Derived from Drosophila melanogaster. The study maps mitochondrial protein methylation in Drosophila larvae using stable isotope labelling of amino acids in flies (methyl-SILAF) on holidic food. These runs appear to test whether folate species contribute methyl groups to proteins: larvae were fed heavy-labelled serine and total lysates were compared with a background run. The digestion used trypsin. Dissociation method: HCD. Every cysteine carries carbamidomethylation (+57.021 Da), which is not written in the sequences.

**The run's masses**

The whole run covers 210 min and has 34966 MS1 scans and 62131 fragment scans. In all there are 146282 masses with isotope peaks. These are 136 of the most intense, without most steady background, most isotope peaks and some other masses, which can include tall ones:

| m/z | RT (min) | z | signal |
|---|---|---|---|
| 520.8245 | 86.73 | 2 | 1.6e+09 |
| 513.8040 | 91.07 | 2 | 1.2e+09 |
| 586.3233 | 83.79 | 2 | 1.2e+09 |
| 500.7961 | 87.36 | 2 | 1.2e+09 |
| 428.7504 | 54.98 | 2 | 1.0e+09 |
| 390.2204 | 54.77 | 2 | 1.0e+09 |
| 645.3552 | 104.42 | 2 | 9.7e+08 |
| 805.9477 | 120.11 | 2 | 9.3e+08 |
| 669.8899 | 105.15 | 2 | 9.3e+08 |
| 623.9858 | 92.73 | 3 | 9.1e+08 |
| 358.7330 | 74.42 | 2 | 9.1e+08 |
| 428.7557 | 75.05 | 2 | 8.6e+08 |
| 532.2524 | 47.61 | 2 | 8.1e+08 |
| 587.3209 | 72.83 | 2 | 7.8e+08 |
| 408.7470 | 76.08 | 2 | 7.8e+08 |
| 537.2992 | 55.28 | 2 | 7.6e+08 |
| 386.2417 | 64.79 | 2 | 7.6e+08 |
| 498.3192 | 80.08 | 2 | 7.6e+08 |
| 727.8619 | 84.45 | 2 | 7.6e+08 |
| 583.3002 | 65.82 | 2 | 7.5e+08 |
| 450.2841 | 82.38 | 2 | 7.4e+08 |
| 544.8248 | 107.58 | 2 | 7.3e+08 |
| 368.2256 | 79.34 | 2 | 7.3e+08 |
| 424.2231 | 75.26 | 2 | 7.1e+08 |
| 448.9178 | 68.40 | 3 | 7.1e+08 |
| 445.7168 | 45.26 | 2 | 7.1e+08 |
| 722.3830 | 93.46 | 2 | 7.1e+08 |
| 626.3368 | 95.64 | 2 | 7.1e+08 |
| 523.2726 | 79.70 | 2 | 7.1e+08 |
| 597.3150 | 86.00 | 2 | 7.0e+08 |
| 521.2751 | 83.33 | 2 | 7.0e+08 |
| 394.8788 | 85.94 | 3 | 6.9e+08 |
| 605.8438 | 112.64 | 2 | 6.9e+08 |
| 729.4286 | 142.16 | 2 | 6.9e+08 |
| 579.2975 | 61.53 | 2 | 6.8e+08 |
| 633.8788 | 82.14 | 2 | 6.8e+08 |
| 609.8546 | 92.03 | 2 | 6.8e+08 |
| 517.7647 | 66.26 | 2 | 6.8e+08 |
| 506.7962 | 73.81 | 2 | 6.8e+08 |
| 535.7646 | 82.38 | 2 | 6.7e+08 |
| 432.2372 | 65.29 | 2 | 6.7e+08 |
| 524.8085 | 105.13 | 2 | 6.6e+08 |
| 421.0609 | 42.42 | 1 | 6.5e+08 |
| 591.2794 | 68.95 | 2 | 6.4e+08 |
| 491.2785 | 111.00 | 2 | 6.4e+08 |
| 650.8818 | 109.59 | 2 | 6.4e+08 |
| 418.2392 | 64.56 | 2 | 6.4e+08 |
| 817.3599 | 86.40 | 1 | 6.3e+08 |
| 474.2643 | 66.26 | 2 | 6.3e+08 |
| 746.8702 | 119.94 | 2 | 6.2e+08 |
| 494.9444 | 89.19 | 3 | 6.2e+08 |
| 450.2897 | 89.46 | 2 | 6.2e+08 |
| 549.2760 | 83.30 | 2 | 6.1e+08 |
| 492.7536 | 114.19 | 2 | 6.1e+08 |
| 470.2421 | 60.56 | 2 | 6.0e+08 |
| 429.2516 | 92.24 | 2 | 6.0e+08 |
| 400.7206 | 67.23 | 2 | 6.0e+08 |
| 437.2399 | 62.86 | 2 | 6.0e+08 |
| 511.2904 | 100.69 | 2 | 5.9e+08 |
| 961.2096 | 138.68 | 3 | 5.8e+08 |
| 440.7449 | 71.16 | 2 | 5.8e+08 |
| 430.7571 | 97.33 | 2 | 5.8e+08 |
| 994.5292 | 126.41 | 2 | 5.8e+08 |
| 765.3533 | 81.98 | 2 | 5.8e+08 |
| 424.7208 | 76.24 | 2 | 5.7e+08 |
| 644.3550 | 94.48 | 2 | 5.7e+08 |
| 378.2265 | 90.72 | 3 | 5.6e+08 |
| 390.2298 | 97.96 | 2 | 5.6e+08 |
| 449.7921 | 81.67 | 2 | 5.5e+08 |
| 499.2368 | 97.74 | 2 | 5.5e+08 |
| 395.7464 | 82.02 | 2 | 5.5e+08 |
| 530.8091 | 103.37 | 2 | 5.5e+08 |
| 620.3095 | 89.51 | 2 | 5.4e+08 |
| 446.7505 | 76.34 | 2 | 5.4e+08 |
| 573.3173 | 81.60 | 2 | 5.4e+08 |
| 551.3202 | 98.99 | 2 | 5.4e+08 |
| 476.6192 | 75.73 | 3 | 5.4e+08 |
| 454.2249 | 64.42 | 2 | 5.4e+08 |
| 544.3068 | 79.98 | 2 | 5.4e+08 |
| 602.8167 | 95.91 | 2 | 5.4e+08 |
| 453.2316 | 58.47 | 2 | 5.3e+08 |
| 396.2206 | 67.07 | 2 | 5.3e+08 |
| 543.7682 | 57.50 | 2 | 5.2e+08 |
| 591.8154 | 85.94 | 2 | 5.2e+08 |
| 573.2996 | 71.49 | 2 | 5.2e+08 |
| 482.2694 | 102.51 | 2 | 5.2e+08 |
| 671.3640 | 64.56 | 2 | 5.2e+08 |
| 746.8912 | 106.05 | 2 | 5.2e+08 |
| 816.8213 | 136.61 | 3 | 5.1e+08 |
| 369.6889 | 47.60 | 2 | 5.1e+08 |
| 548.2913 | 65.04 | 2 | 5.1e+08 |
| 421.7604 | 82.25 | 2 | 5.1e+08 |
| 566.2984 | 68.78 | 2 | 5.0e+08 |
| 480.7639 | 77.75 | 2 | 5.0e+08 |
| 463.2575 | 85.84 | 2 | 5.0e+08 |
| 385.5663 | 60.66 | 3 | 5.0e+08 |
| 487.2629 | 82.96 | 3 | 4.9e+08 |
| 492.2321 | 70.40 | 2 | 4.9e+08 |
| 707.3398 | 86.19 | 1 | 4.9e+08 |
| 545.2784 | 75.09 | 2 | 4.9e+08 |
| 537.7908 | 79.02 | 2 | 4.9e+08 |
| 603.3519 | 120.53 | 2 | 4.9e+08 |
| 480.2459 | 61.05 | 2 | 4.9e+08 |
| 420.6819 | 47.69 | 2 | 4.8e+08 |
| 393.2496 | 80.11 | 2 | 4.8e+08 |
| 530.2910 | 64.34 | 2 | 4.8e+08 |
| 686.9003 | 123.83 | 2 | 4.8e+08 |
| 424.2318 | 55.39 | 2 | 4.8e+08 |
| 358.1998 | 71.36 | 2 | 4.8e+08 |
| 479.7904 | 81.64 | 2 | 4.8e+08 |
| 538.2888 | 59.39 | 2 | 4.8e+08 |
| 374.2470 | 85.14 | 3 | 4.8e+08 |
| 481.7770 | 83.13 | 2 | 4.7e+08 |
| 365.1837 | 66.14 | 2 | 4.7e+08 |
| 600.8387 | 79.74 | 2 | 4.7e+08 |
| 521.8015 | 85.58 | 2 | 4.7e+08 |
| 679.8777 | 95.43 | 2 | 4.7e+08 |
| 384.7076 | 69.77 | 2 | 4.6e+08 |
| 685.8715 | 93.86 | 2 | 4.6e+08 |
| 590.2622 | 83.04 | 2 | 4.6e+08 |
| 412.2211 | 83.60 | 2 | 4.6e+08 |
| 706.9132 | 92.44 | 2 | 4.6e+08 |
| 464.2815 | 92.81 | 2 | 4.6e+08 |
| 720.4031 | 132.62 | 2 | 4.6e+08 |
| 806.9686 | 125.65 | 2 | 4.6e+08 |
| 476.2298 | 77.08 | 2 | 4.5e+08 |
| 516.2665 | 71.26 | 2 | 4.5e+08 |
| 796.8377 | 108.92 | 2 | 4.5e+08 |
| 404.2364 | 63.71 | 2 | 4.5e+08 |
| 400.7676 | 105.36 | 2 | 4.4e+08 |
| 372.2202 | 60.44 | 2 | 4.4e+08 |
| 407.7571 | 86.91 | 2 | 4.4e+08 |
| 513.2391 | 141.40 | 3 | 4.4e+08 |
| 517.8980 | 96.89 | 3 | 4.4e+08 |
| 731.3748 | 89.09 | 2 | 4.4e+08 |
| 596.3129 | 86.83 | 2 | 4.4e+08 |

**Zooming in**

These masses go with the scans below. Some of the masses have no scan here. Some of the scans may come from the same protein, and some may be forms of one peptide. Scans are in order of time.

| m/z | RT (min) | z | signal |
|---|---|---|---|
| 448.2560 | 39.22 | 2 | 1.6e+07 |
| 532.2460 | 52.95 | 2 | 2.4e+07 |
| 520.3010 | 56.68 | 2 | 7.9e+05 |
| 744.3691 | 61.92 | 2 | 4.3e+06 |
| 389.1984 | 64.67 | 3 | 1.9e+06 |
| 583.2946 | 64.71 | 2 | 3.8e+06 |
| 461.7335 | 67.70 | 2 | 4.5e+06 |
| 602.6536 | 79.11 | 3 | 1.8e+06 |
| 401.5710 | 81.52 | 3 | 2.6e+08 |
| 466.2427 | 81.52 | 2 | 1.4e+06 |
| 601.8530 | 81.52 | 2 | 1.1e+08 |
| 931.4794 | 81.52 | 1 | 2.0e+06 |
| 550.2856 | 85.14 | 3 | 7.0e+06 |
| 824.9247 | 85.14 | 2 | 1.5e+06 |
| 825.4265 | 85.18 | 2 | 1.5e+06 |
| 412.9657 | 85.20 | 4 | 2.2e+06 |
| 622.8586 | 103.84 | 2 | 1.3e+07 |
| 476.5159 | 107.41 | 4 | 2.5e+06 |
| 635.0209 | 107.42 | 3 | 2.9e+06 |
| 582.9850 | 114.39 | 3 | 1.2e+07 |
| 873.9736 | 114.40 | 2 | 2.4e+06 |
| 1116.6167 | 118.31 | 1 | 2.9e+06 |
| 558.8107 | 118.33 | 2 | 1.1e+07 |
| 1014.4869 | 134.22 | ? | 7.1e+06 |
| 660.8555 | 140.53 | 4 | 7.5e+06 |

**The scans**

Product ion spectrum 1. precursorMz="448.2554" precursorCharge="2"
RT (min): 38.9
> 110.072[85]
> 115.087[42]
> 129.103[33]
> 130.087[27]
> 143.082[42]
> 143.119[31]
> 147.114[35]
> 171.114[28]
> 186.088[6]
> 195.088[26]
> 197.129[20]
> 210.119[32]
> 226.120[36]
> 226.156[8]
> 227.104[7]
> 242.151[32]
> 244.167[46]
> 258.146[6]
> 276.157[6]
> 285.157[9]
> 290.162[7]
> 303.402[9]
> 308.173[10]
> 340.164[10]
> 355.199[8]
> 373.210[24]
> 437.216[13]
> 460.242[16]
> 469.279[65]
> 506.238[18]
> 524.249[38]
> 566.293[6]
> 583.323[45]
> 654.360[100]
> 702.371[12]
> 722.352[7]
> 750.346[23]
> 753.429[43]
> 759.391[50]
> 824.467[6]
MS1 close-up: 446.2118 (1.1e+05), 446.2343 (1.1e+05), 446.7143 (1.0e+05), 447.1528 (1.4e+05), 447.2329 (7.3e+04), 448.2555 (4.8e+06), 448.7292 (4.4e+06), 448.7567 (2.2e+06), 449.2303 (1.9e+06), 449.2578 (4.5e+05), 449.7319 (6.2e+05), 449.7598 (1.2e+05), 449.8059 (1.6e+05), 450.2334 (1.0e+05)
Potential peptides:
#1 KPSNQPPK 60%
#2 HELGSKPK 10%
#3 KPSNPQPK 5%
Protein: Doublesex cognate 73A (dsx-c73A, Q9VV62), if the peptide is right
Assignments (first sequence): 129.103 (y1-H2O); 130.087 (y1-NH3); 147.114 (y1); 226.156 (b2); 244.167 (y2); 340.164 (NQP internal); 469.279 (y4); 566.293 (y5-NH3); 583.323 (y5)
Probably mixed in: HGIESPEK [z=2] - 195.088 (b2); 276.157 (y2); 308.173 (b3); 373.210 (y3); 437.216 (b4); 460.242 (y4); 524.249 (b5); 702.371 (y6); 750.346 (b7); 759.391 (y7)

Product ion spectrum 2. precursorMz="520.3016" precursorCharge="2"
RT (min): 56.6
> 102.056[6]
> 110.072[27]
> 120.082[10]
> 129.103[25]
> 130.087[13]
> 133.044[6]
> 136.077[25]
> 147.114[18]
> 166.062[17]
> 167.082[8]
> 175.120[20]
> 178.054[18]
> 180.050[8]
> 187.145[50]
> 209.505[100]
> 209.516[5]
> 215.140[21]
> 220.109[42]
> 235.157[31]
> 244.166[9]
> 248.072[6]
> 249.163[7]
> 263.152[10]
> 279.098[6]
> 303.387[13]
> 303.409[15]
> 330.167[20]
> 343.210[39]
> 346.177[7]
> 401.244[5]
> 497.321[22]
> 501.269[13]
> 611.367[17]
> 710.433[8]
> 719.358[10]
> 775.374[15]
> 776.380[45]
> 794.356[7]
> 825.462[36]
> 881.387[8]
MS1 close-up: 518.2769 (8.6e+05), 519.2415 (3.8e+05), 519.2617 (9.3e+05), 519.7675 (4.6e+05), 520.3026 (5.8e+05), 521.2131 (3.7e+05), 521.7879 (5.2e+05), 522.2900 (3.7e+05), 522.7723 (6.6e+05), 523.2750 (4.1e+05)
Potential peptides:
#1 TLDVNPPKR 99%
Protein: Calcium uniporter protein, mitochondrial (MCU, Q8IQ70)
Assignments: 175.120 (y1); 187.145 (a2); 215.140 (b2); 249.163 (y4 2+); 330.167 (b3); 497.321 (y4); 611.367 (y5); 710.433 (y6); 825.462 (y7)

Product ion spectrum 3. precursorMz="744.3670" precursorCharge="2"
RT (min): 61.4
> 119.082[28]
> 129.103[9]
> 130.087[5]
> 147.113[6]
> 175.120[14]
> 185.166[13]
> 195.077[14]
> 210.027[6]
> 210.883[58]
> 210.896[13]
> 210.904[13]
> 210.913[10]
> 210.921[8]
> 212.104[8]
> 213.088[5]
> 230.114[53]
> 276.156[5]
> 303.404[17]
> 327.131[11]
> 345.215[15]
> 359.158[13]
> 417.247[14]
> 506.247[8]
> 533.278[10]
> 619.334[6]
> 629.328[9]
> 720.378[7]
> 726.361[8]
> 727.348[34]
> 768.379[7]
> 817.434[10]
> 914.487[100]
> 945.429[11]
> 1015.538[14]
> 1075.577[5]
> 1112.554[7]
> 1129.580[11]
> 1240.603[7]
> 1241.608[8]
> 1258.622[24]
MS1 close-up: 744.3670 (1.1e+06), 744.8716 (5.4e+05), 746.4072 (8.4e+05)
Potential peptides:
#1 TQENTPPTLTEEK 99%
Protein: Calcium uniporter protein, mitochondrial (MCU, Q8IQ70)
Assignments: 129.103 (y1-H2O); 130.087 (y1-NH3); 147.113 (y1); 212.104 (b2-H2O); 213.088 (b2-NH3); 230.114 (b2); 276.156 (y2); 359.158 (b3); 506.247 (y4); 619.334 (y5); 720.378 (y6); 817.434 (y7); 914.487 (y8); 1015.538 (y9); 1112.554 (y10-NH3); 1129.580 (y10); 1240.603 (y11-H2O); 1241.608 (y11-H2O M+1); 1258.622 (y11)

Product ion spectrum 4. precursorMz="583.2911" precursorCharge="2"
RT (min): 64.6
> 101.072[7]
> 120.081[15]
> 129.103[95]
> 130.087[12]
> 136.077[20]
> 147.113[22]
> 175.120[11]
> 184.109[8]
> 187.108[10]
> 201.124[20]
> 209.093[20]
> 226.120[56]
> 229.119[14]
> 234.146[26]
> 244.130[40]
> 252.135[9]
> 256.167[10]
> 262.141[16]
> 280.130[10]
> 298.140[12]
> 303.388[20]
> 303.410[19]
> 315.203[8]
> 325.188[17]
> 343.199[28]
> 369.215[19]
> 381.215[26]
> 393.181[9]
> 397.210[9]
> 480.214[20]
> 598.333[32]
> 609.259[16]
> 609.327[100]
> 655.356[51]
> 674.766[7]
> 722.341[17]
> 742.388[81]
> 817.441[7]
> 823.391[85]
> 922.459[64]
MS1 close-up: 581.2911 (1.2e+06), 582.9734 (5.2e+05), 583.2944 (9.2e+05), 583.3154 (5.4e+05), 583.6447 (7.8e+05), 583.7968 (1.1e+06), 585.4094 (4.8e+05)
Potential peptides:
#1 DKVTLESMDK 90%
Protein: Calcium uniporter protein, mitochondrial (MCU, Q8IQ70)
Assignments: 129.103 (y1-H2O); 130.087 (y1-NH3); 147.113 (y1); 226.120 (b2-H2O); 244.130 (b2); 262.141 (y2); 315.203 (a3); 325.188 (b3-H2O); 343.199 (b3); 393.181 (y3); 480.214 (y4); 609.259 (y5); 722.341 (y6); 823.391 (y7); 922.459 (y8)

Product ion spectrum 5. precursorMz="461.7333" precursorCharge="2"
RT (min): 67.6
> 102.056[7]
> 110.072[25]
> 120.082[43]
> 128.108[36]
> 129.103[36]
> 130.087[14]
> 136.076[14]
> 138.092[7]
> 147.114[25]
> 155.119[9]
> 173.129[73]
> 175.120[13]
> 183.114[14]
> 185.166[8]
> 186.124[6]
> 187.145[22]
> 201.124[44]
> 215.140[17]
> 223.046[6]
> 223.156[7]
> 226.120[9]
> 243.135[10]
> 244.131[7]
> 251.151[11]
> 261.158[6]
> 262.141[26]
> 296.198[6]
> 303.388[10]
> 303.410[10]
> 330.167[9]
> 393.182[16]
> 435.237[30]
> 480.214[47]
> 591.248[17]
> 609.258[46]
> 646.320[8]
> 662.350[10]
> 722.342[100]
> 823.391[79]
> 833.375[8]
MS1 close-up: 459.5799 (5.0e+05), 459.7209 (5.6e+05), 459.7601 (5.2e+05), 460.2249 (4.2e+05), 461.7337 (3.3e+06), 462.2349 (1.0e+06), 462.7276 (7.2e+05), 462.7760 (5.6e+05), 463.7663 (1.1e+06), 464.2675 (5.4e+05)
Compared with scan 4, the neutral mass is about 243.12 Da lighter. Recurring here: that scan's y1, y2, y3, y4, y5, y6 and y7.
Potential peptides:
#1 VTLESMDK 99%
Protein: Calcium uniporter protein, mitochondrial (MCU, Q8IQ70)
Assignments: 102.056 (imm E); 129.103 (y1-H2O); 130.087 (y1-NH3); 147.114 (y1); 173.129 (a2); 183.114 (b2-H2O); 187.145 (TL-CO internal); 201.124 (b2); 215.140 (TL internal); 243.135 (LE internal); 244.131 (y2-H2O); 262.141 (y2); 296.198 (b3-H2O); 330.167 (LES internal); 393.182 (y3); 480.214 (y4); 591.248 (y5-H2O); 609.258 (y5); 722.342 (y6); 823.391 (y7)

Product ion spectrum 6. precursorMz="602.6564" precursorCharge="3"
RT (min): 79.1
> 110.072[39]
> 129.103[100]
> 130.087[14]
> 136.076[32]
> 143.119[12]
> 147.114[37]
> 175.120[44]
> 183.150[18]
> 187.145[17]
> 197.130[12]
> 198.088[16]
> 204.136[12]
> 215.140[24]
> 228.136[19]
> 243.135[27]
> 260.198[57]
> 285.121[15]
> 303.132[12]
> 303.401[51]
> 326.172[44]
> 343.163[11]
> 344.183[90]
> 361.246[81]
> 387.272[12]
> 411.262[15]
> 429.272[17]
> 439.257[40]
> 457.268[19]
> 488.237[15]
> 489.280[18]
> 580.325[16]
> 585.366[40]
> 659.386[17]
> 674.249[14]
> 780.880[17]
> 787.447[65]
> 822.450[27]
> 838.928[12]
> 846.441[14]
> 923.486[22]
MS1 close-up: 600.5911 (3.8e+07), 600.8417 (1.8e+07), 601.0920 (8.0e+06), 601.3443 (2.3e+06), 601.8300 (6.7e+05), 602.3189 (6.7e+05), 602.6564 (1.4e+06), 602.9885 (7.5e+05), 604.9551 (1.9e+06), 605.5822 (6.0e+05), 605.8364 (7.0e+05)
Potential peptides:
#1 KVQFDVEHYNELKR via the M+1 peak 85%
Protein: Calcium uniporter protein, mitochondrial (MCU, Q8IQ70)
Assignments: 110.072 (imm H); 136.076 (imm Y); 175.120 (y1); 659.386 (y5); 780.880 (y12-NH3 2+); 822.450 (y6); 838.928 (y13 2+); 846.441 (b7)

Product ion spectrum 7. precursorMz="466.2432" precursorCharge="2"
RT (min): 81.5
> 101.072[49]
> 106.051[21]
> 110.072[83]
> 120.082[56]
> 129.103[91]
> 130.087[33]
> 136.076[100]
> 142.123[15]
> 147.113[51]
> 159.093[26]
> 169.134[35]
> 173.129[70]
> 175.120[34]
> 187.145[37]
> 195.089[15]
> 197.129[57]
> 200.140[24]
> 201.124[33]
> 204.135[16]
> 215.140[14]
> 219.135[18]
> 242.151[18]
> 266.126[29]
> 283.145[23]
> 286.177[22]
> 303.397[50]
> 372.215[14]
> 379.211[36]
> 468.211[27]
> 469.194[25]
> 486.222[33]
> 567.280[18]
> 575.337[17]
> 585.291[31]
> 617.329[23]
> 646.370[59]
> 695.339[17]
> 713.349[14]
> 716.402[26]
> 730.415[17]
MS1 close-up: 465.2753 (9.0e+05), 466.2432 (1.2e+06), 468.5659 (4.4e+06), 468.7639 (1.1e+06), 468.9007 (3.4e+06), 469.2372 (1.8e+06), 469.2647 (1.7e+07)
Potential peptides:
#1 QLEDVQLS 99%
Protein: Entomoglyceroporin 4, isoform F (Eglp4, A0A0B4KFZ1)
Assignments: 101.072 (a1); 106.051 (y1); 201.124 (y2-H2O); 219.135 (y2); 242.151 (b2); 468.211 (b4-H2O); 469.194 (b4-NH3); 486.222 (b4); 567.280 (b5-H2O); 585.291 (b5); 695.339 (b6-H2O); 713.349 (b6)

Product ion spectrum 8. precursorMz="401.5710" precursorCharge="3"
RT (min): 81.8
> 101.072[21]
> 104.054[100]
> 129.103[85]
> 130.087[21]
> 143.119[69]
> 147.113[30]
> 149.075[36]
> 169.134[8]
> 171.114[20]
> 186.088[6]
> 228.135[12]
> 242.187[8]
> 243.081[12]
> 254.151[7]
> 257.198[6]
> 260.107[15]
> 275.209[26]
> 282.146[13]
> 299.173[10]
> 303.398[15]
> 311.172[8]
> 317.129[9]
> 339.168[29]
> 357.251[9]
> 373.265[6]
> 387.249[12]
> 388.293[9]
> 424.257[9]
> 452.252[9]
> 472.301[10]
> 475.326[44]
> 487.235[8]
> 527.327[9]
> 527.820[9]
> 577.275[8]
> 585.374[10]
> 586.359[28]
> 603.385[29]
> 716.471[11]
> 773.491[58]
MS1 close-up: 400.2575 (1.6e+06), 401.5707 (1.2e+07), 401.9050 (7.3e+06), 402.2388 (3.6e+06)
Potential peptides:
#1 MQGLGLQSLKK 99%
Protein: GEO09626p1 (ND-MLRQ, Q8SYJ2)
Assignments: 101.072 (imm Q); 104.054 (imm M); 129.103 (y1-H2O); 130.087 (y1-NH3); 143.119 (GL-CO internal); 147.113 (y1); 171.114 (GL internal); 186.088 (QG internal); 228.135 (GLG internal); 242.187 (LK internal); 243.081 (b2-NH3); 257.198 (y2-H2O); 260.107 (b2); 275.209 (y2); 299.173 (QGL internal); 317.129 (b3); 387.249 (y7 2+); 388.293 (y3); 472.301 (y9 2+); 475.326 (y4); 487.235 (b5); 527.327 (y10-H2O 2+); 527.820 (y10-NH3 2+); 585.374 (y5-H2O); 586.359 (y5-NH3); 603.385 (y5); 716.471 (y6); 773.491 (y7)

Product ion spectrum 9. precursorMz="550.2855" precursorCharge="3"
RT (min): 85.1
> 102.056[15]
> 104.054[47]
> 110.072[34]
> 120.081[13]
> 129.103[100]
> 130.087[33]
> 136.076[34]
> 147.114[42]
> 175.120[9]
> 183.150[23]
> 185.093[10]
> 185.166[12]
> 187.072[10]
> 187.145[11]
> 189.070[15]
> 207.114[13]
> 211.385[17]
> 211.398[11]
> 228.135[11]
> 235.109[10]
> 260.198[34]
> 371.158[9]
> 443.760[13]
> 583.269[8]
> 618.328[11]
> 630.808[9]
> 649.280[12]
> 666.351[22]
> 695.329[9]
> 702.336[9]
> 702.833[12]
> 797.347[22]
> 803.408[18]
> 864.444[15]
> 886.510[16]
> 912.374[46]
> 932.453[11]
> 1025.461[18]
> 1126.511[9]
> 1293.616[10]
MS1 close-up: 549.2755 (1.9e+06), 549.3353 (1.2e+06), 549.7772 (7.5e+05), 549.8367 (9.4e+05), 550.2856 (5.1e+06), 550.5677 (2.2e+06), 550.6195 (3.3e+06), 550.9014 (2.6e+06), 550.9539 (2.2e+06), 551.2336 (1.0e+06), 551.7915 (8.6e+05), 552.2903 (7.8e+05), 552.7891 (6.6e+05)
Potential peptides:
#1 KVQFDVEHYNELK 99%
Protein: Calcium uniporter protein, mitochondrial (MCU, Q8IQ70)
Assignments: 102.056 (imm E); 110.072 (imm H); 120.081 (imm F); 129.103 (y1-H2O); 130.087 (y1-NH3); 136.076 (imm Y); 147.114 (y1); 260.198 (y2); 618.328 (b5); 630.808 (b10 2+); 666.351 (y5); 695.329 (b11 2+); 702.336 (y11-H2O 2+); 702.833 (y11-NH3 2+); 803.408 (y6); 932.453 (y7); 1293.616 (y10)

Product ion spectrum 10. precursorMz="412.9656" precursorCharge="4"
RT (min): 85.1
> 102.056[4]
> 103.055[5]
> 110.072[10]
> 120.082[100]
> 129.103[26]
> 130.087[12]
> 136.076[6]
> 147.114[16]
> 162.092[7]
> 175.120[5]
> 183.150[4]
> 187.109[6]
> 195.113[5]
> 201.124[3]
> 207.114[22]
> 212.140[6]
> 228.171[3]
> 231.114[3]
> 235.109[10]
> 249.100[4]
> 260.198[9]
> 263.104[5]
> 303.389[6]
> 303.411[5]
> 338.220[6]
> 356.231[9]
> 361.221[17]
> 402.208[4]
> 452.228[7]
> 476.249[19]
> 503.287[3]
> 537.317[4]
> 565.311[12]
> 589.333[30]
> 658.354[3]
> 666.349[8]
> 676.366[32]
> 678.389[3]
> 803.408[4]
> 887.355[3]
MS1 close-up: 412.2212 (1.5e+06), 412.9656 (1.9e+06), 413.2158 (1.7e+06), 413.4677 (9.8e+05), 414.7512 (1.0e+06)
The same neutral mass as scan 9, at another charge and at about the same time. Shared peaks include scan 9's y1, y2, y5 and y6.
Potential peptides:
#1 KVQFDVEHYNELK 99%
Protein: Calcium uniporter protein, mitochondrial (MCU, Q8IQ70)
Assignments: 102.056 (imm E); 110.072 (imm H); 120.082 (imm F); 129.103 (y1-H2O); 130.087 (y1-NH3); 136.076 (imm Y); 147.114 (y1); 228.171 (b2); 235.109 (FD-CO internal); 260.198 (y2); 263.104 (FD internal); 338.220 (b3-H2O); 356.231 (b3); 402.208 (y6 2+); 503.287 (y4); 666.349 (y5); 803.408 (y6)

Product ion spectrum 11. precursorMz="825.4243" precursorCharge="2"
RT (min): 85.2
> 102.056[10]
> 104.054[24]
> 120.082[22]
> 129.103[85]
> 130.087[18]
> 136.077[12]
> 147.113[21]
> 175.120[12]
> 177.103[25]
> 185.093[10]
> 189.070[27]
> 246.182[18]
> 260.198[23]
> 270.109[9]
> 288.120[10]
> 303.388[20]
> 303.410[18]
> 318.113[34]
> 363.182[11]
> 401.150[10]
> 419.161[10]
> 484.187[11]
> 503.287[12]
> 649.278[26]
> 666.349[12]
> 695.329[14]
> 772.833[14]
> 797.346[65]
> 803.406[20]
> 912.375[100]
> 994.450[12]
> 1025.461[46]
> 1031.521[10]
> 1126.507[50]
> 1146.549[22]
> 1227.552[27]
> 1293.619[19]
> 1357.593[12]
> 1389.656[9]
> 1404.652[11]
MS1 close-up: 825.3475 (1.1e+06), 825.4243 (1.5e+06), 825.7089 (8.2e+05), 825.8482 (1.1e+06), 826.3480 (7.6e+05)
Potential peptides:
#1 KVQFDVEHYNELK via the M+1 peak 99%
Protein: Calcium uniporter protein, mitochondrial (MCU, Q8IQ70)
Assignments: 102.056 (imm E); 120.082 (imm F); 129.103 (y1-H2O); 130.087 (y1-NH3); 136.077 (imm Y); 147.113 (y1); 260.198 (y2); 503.287 (y4); 666.349 (y5); 695.329 (b11 2+); 803.406 (y6); 1031.521 (y8); 1293.619 (y10); 1389.656 (b11); 1404.652 (y11-NH3)

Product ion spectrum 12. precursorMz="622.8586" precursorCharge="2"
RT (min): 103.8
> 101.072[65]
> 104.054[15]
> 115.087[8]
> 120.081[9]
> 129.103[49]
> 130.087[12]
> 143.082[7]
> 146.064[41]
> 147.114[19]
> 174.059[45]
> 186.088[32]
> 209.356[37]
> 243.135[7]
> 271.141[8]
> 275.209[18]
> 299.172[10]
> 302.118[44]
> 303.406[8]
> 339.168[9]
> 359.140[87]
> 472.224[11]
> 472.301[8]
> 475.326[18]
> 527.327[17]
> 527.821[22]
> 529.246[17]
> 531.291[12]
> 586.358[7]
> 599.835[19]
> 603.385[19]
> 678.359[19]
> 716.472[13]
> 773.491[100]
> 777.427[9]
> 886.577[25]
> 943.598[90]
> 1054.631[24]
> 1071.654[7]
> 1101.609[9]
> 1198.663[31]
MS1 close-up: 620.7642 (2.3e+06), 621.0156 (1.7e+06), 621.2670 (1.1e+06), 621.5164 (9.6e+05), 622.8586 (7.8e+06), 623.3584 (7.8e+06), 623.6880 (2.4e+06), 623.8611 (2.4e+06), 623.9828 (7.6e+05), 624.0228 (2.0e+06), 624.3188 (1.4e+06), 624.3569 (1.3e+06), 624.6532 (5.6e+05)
Compared with scan 8, this peptide measures about 42.01 Da heavier. Recurring here: scan 8's y1, y2, y4, y5, y6, y7 and y9 2+. Shifted by that mass: that scan's b2 to 302.118, b3 to 359.140, b5 to 529.246.
Potential peptides:
#1 [+42.0106]-MQGLGLQSLKK 99%
Protein: GEO09626p1 (ND-MLRQ, Q8SYJ2)
Assignments: 101.072 (imm Q); 104.054 (imm M); 129.103 (y1-H2O); 130.087 (y1-NH3); 146.064 (a1); 147.114 (y1); 174.059 (b1); 186.088 (QG internal); 275.209 (y2); 299.172 (QGL internal); 302.118 (b2); 359.140 (b3); 472.224 (b4); 472.301 (y9 2+); 475.326 (y4); 527.327 (y10-H2O 2+); 527.821 (y10-NH3 2+); 529.246 (b5); 586.358 (y5-NH3); 603.385 (y5); 716.472 (y6); 773.491 (y7); 886.577 (y8); 943.598 (y9); 1054.631 (y10-NH3); 1071.654 (y10)

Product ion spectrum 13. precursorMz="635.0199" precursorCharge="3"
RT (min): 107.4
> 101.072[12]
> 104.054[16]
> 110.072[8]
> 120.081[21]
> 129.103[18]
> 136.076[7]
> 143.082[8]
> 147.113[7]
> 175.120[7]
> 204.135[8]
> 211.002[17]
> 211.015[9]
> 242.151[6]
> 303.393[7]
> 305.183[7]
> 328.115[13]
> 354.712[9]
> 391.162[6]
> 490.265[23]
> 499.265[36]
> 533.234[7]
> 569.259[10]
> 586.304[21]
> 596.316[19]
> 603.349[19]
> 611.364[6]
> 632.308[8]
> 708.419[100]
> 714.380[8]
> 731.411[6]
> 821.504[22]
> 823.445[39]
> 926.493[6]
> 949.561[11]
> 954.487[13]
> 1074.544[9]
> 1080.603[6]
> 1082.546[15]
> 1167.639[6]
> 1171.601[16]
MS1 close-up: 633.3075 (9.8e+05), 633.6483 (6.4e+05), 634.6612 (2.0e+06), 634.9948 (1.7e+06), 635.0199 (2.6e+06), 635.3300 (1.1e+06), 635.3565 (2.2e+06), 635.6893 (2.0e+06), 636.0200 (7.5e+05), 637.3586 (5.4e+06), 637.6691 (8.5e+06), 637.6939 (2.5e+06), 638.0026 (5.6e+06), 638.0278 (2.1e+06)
Potential peptides:
#1 RINDPLNMQLPSHLVR 99%
Protein: Calcium uniporter protein, mitochondrial (MCU, Q8IQ70)
Assignments: 101.072 (imm Q); 104.054 (imm M); 110.072 (imm H); 175.120 (y1); 242.151 (QL internal); 354.712 (y6 2+); 499.265 (b4); 596.316 (b5); 611.364 (y5); 708.419 (y6); 821.504 (y7); 823.445 (b7); 926.493 (a8); 949.561 (y8); 954.487 (b8); 1080.603 (y9); 1082.546 (b9)

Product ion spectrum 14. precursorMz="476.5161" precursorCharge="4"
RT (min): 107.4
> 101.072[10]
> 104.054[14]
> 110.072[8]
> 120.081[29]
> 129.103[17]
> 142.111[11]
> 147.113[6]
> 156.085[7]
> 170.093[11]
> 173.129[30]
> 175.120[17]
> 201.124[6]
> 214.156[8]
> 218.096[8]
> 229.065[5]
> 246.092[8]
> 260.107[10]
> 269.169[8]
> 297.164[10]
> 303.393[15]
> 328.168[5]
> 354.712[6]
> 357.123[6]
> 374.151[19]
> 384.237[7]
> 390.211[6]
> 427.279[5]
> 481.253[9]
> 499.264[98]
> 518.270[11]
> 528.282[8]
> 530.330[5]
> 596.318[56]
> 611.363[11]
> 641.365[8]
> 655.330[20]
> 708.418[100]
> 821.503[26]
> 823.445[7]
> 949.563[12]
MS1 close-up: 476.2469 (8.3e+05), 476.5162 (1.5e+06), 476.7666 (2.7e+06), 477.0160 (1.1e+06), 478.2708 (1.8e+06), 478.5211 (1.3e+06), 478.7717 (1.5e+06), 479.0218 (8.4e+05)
Same neutral mass as scan 13, in a different charge state and at about the same time. Recurring here: scan 13's b5, b7, y1, y5, y6, y6 2+, y7 and y8.
Potential peptides:
#1 RINDPLNMQLPSHLVR 99%
Protein: Calcium uniporter protein, mitochondrial (MCU, Q8IQ70)
Assignments: 101.072 (imm Q); 104.054 (imm M); 110.072 (imm H); 175.120 (y1); 218.096 (NM-CO internal); 246.092 (NM internal); 260.107 (MQ internal); 354.712 (y6 2+); 374.151 (NMQ internal); 384.237 (b3); 481.253 (b4-H2O); 499.264 (b4); 596.318 (b5); 611.363 (y5); 708.418 (y6); 821.503 (y7); 823.445 (b7); 949.563 (y8)

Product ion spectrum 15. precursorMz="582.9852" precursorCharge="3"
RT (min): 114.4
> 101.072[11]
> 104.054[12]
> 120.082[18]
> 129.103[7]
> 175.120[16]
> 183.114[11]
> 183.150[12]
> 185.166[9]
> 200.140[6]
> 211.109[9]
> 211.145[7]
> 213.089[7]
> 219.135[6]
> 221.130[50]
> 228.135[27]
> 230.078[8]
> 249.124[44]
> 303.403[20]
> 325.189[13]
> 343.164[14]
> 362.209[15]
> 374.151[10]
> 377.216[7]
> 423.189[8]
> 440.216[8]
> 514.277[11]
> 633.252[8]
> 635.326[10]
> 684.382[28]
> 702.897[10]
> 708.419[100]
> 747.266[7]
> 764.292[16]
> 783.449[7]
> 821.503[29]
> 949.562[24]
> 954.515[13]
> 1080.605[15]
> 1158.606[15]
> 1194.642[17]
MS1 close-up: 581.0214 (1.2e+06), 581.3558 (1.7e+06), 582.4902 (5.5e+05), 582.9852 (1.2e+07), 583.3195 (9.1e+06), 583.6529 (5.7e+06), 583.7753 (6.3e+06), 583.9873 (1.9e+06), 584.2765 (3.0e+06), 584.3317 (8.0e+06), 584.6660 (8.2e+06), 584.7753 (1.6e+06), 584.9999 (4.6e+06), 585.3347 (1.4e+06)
Compared with scan 14, this peptide measures about 156.10 Da lighter. Shared peaks include scan 14's y1, y6, y7 and y8. Moved by the same mass: that scan's b3 to 228.135 (b2 here), b4 to 343.164 (b3 here), b5 to 440.216 (b4 here).
Potential peptides:
#1 INDPLNMQLPSHLVR 99%
Protein: Calcium uniporter protein, mitochondrial (MCU, Q8IQ70)
Assignments: 101.072 (imm Q); 104.054 (imm M); 175.120 (y1); 183.150 (PL-CO internal); 200.140 (a2); 211.109 (b2-NH3); 211.145 (PL internal); 213.089 (DP internal); 228.135 (b2); 230.078 (ND internal); 325.189 (PLN internal); 343.164 (b3); 374.151 (NMQ internal); 423.189 (b4-NH3); 440.216 (b4); 702.897 (y12 2+); 708.419 (y6); 821.503 (y7); 949.562 (y8); 1080.605 (y9); 1194.642 (y10)

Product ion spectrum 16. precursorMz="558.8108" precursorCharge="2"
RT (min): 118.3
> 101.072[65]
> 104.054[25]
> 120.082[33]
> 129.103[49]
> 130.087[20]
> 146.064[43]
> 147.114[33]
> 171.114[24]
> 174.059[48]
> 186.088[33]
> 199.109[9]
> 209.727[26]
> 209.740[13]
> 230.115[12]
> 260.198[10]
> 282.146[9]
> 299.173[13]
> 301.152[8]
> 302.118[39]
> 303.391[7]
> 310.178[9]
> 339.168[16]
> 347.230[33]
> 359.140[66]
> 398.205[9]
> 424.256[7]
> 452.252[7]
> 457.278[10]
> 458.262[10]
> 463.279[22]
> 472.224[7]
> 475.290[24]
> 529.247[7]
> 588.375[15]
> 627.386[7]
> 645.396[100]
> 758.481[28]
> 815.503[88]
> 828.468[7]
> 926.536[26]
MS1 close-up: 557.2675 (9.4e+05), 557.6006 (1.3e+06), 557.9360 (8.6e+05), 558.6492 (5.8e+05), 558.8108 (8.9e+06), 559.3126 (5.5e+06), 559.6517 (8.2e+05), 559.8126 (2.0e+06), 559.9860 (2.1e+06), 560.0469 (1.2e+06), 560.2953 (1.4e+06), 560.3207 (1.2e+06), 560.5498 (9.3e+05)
Against scan 12, this peptide measures about 128.10 Da lighter. The peaks in common include scan 12's b1, b2, b3, b4, b5 and y1. Shifted by that mass: scan 12's y4 to 347.230 (y3 here), y5 to 475.290 (y4 here), y6 to 588.375 (y5 here), y7 to 645.396 (y6 here), y8 to 758.481 (y7 here).
Potential peptides:
#1 [+42.0106]-MQGLGLQSLK 99%
Protein: GEO09626p1 (ND-MLRQ, Q8SYJ2)
Assignments: 101.072 (imm Q); 104.054 (imm M); 129.103 (y1-H2O); 130.087 (y1-NH3); 146.064 (a1); 147.114 (y1); 171.114 (GL internal); 174.059 (b1); 186.088 (QG internal); 260.198 (y2); 299.173 (QGL internal); 302.118 (b2); 347.230 (y3); 359.140 (b3); 457.278 (y4-H2O); 458.262 (y4-NH3); 463.279 (y9-H2O 2+); 472.224 (b4); 475.290 (y4); 529.247 (b5); 588.375 (y5); 627.386 (y6-H2O); 645.396 (y6); 758.481 (y7); 815.503 (y8); 926.536 (y9-NH3)

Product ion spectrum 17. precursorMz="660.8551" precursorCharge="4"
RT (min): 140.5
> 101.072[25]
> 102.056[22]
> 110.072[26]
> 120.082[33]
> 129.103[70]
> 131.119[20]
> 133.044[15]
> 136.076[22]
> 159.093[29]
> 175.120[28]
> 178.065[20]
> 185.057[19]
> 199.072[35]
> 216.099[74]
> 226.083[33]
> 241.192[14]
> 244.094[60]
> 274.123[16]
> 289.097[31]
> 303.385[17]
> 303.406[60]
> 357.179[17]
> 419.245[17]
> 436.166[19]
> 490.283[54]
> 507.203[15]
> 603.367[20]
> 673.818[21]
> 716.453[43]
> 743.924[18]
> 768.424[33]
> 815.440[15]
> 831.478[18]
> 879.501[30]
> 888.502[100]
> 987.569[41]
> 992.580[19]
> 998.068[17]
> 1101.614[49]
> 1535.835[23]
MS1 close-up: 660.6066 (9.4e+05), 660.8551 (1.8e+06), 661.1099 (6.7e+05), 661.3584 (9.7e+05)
Potential peptides:
#1 NELCQFALKPISHNVGDLLAMLR via the M+1 peak 99%
Protein: Calcium uniporter protein, mitochondrial (MCU, Q8IQ70)
Assignments: 101.072 (imm Q); 102.056 (imm E); 110.072 (imm H); 120.082 (imm F); 133.044 (imm C(cam)); 175.120 (y1); 216.099 (a2); 226.083 (b2-H2O); 244.094 (b2); 274.123 (LC internal); 289.097 (CQ internal); 357.179 (b3); 419.245 (y3); 436.166 (CQF internal); 490.283 (y4); 507.203 (CQFA internal); 603.367 (y5); 716.453 (y6); 768.424 (y14 2+); 831.478 (y7); 888.502 (y8); 987.569 (y9); 998.068 (y18 2+); 1101.614 (y10); 1535.835 (y14)

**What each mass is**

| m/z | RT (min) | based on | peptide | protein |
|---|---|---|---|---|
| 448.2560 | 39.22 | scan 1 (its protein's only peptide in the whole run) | KPSNQPPK (uncertain) | dsx-c73A, if the peptide is right (rests on one peptide) |
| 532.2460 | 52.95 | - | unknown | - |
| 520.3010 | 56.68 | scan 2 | TLDVNPPKR | MCU |
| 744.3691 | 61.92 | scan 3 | TQENTPPTLTEEK | MCU |
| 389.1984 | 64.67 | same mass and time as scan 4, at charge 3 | DKVTLESMDK | MCU |
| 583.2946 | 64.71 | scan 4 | DKVTLESMDK | MCU |
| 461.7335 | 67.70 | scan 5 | VTLESMDK | MCU |
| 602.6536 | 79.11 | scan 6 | KVQFDVEHYNELKR via the M+1 peak | MCU |
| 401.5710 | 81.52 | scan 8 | MQGLGLQSLKK | ND-MLRQ |
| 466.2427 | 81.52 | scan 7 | QLEDVQLS | Eglp4 |
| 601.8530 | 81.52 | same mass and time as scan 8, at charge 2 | MQGLGLQSLKK | ND-MLRQ |
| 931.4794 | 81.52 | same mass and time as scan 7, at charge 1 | QLEDVQLS | Eglp4 |
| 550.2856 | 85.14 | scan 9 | KVQFDVEHYNELK | MCU |
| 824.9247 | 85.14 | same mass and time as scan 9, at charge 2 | KVQFDVEHYNELK | MCU |
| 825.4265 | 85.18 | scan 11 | KVQFDVEHYNELK via the M+1 peak | MCU |
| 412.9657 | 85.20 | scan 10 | KVQFDVEHYNELK | MCU |
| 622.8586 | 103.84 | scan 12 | [+42.0106]-MQGLGLQSLKK | ND-MLRQ |
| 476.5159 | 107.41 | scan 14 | RINDPLNMQLPSHLVR | MCU |
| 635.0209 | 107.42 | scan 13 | RINDPLNMQLPSHLVR | MCU |
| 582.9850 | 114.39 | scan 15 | INDPLNMQLPSHLVR | MCU |
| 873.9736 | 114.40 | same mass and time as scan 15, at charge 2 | INDPLNMQLPSHLVR | MCU |
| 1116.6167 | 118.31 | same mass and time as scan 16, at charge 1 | [+42.0106]-MQGLGLQSLK | ND-MLRQ |
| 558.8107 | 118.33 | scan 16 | [+42.0106]-MQGLGLQSLK | ND-MLRQ |
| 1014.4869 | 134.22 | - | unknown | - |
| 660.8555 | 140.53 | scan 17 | NELCQFALKPISHNVGDLLAMLR via the M+1 peak | MCU |

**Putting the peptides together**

- Scans 2, 3, 4, 5, 6, 9, 10, 11, 13, 14, 15 and 17: 9 peptides of Calcium uniporter protein, mitochondrial (MCU, Q8IQ70). These scans cover residues 93-115, 156-174, 308-321 and 332-360 of its 366 residues.
- Scans 8, 12 and 16: 2 peptides of GEO09626p1 (ND-MLRQ, Q8SYJ2). These scans cover residues 1-11 of its 83 residues.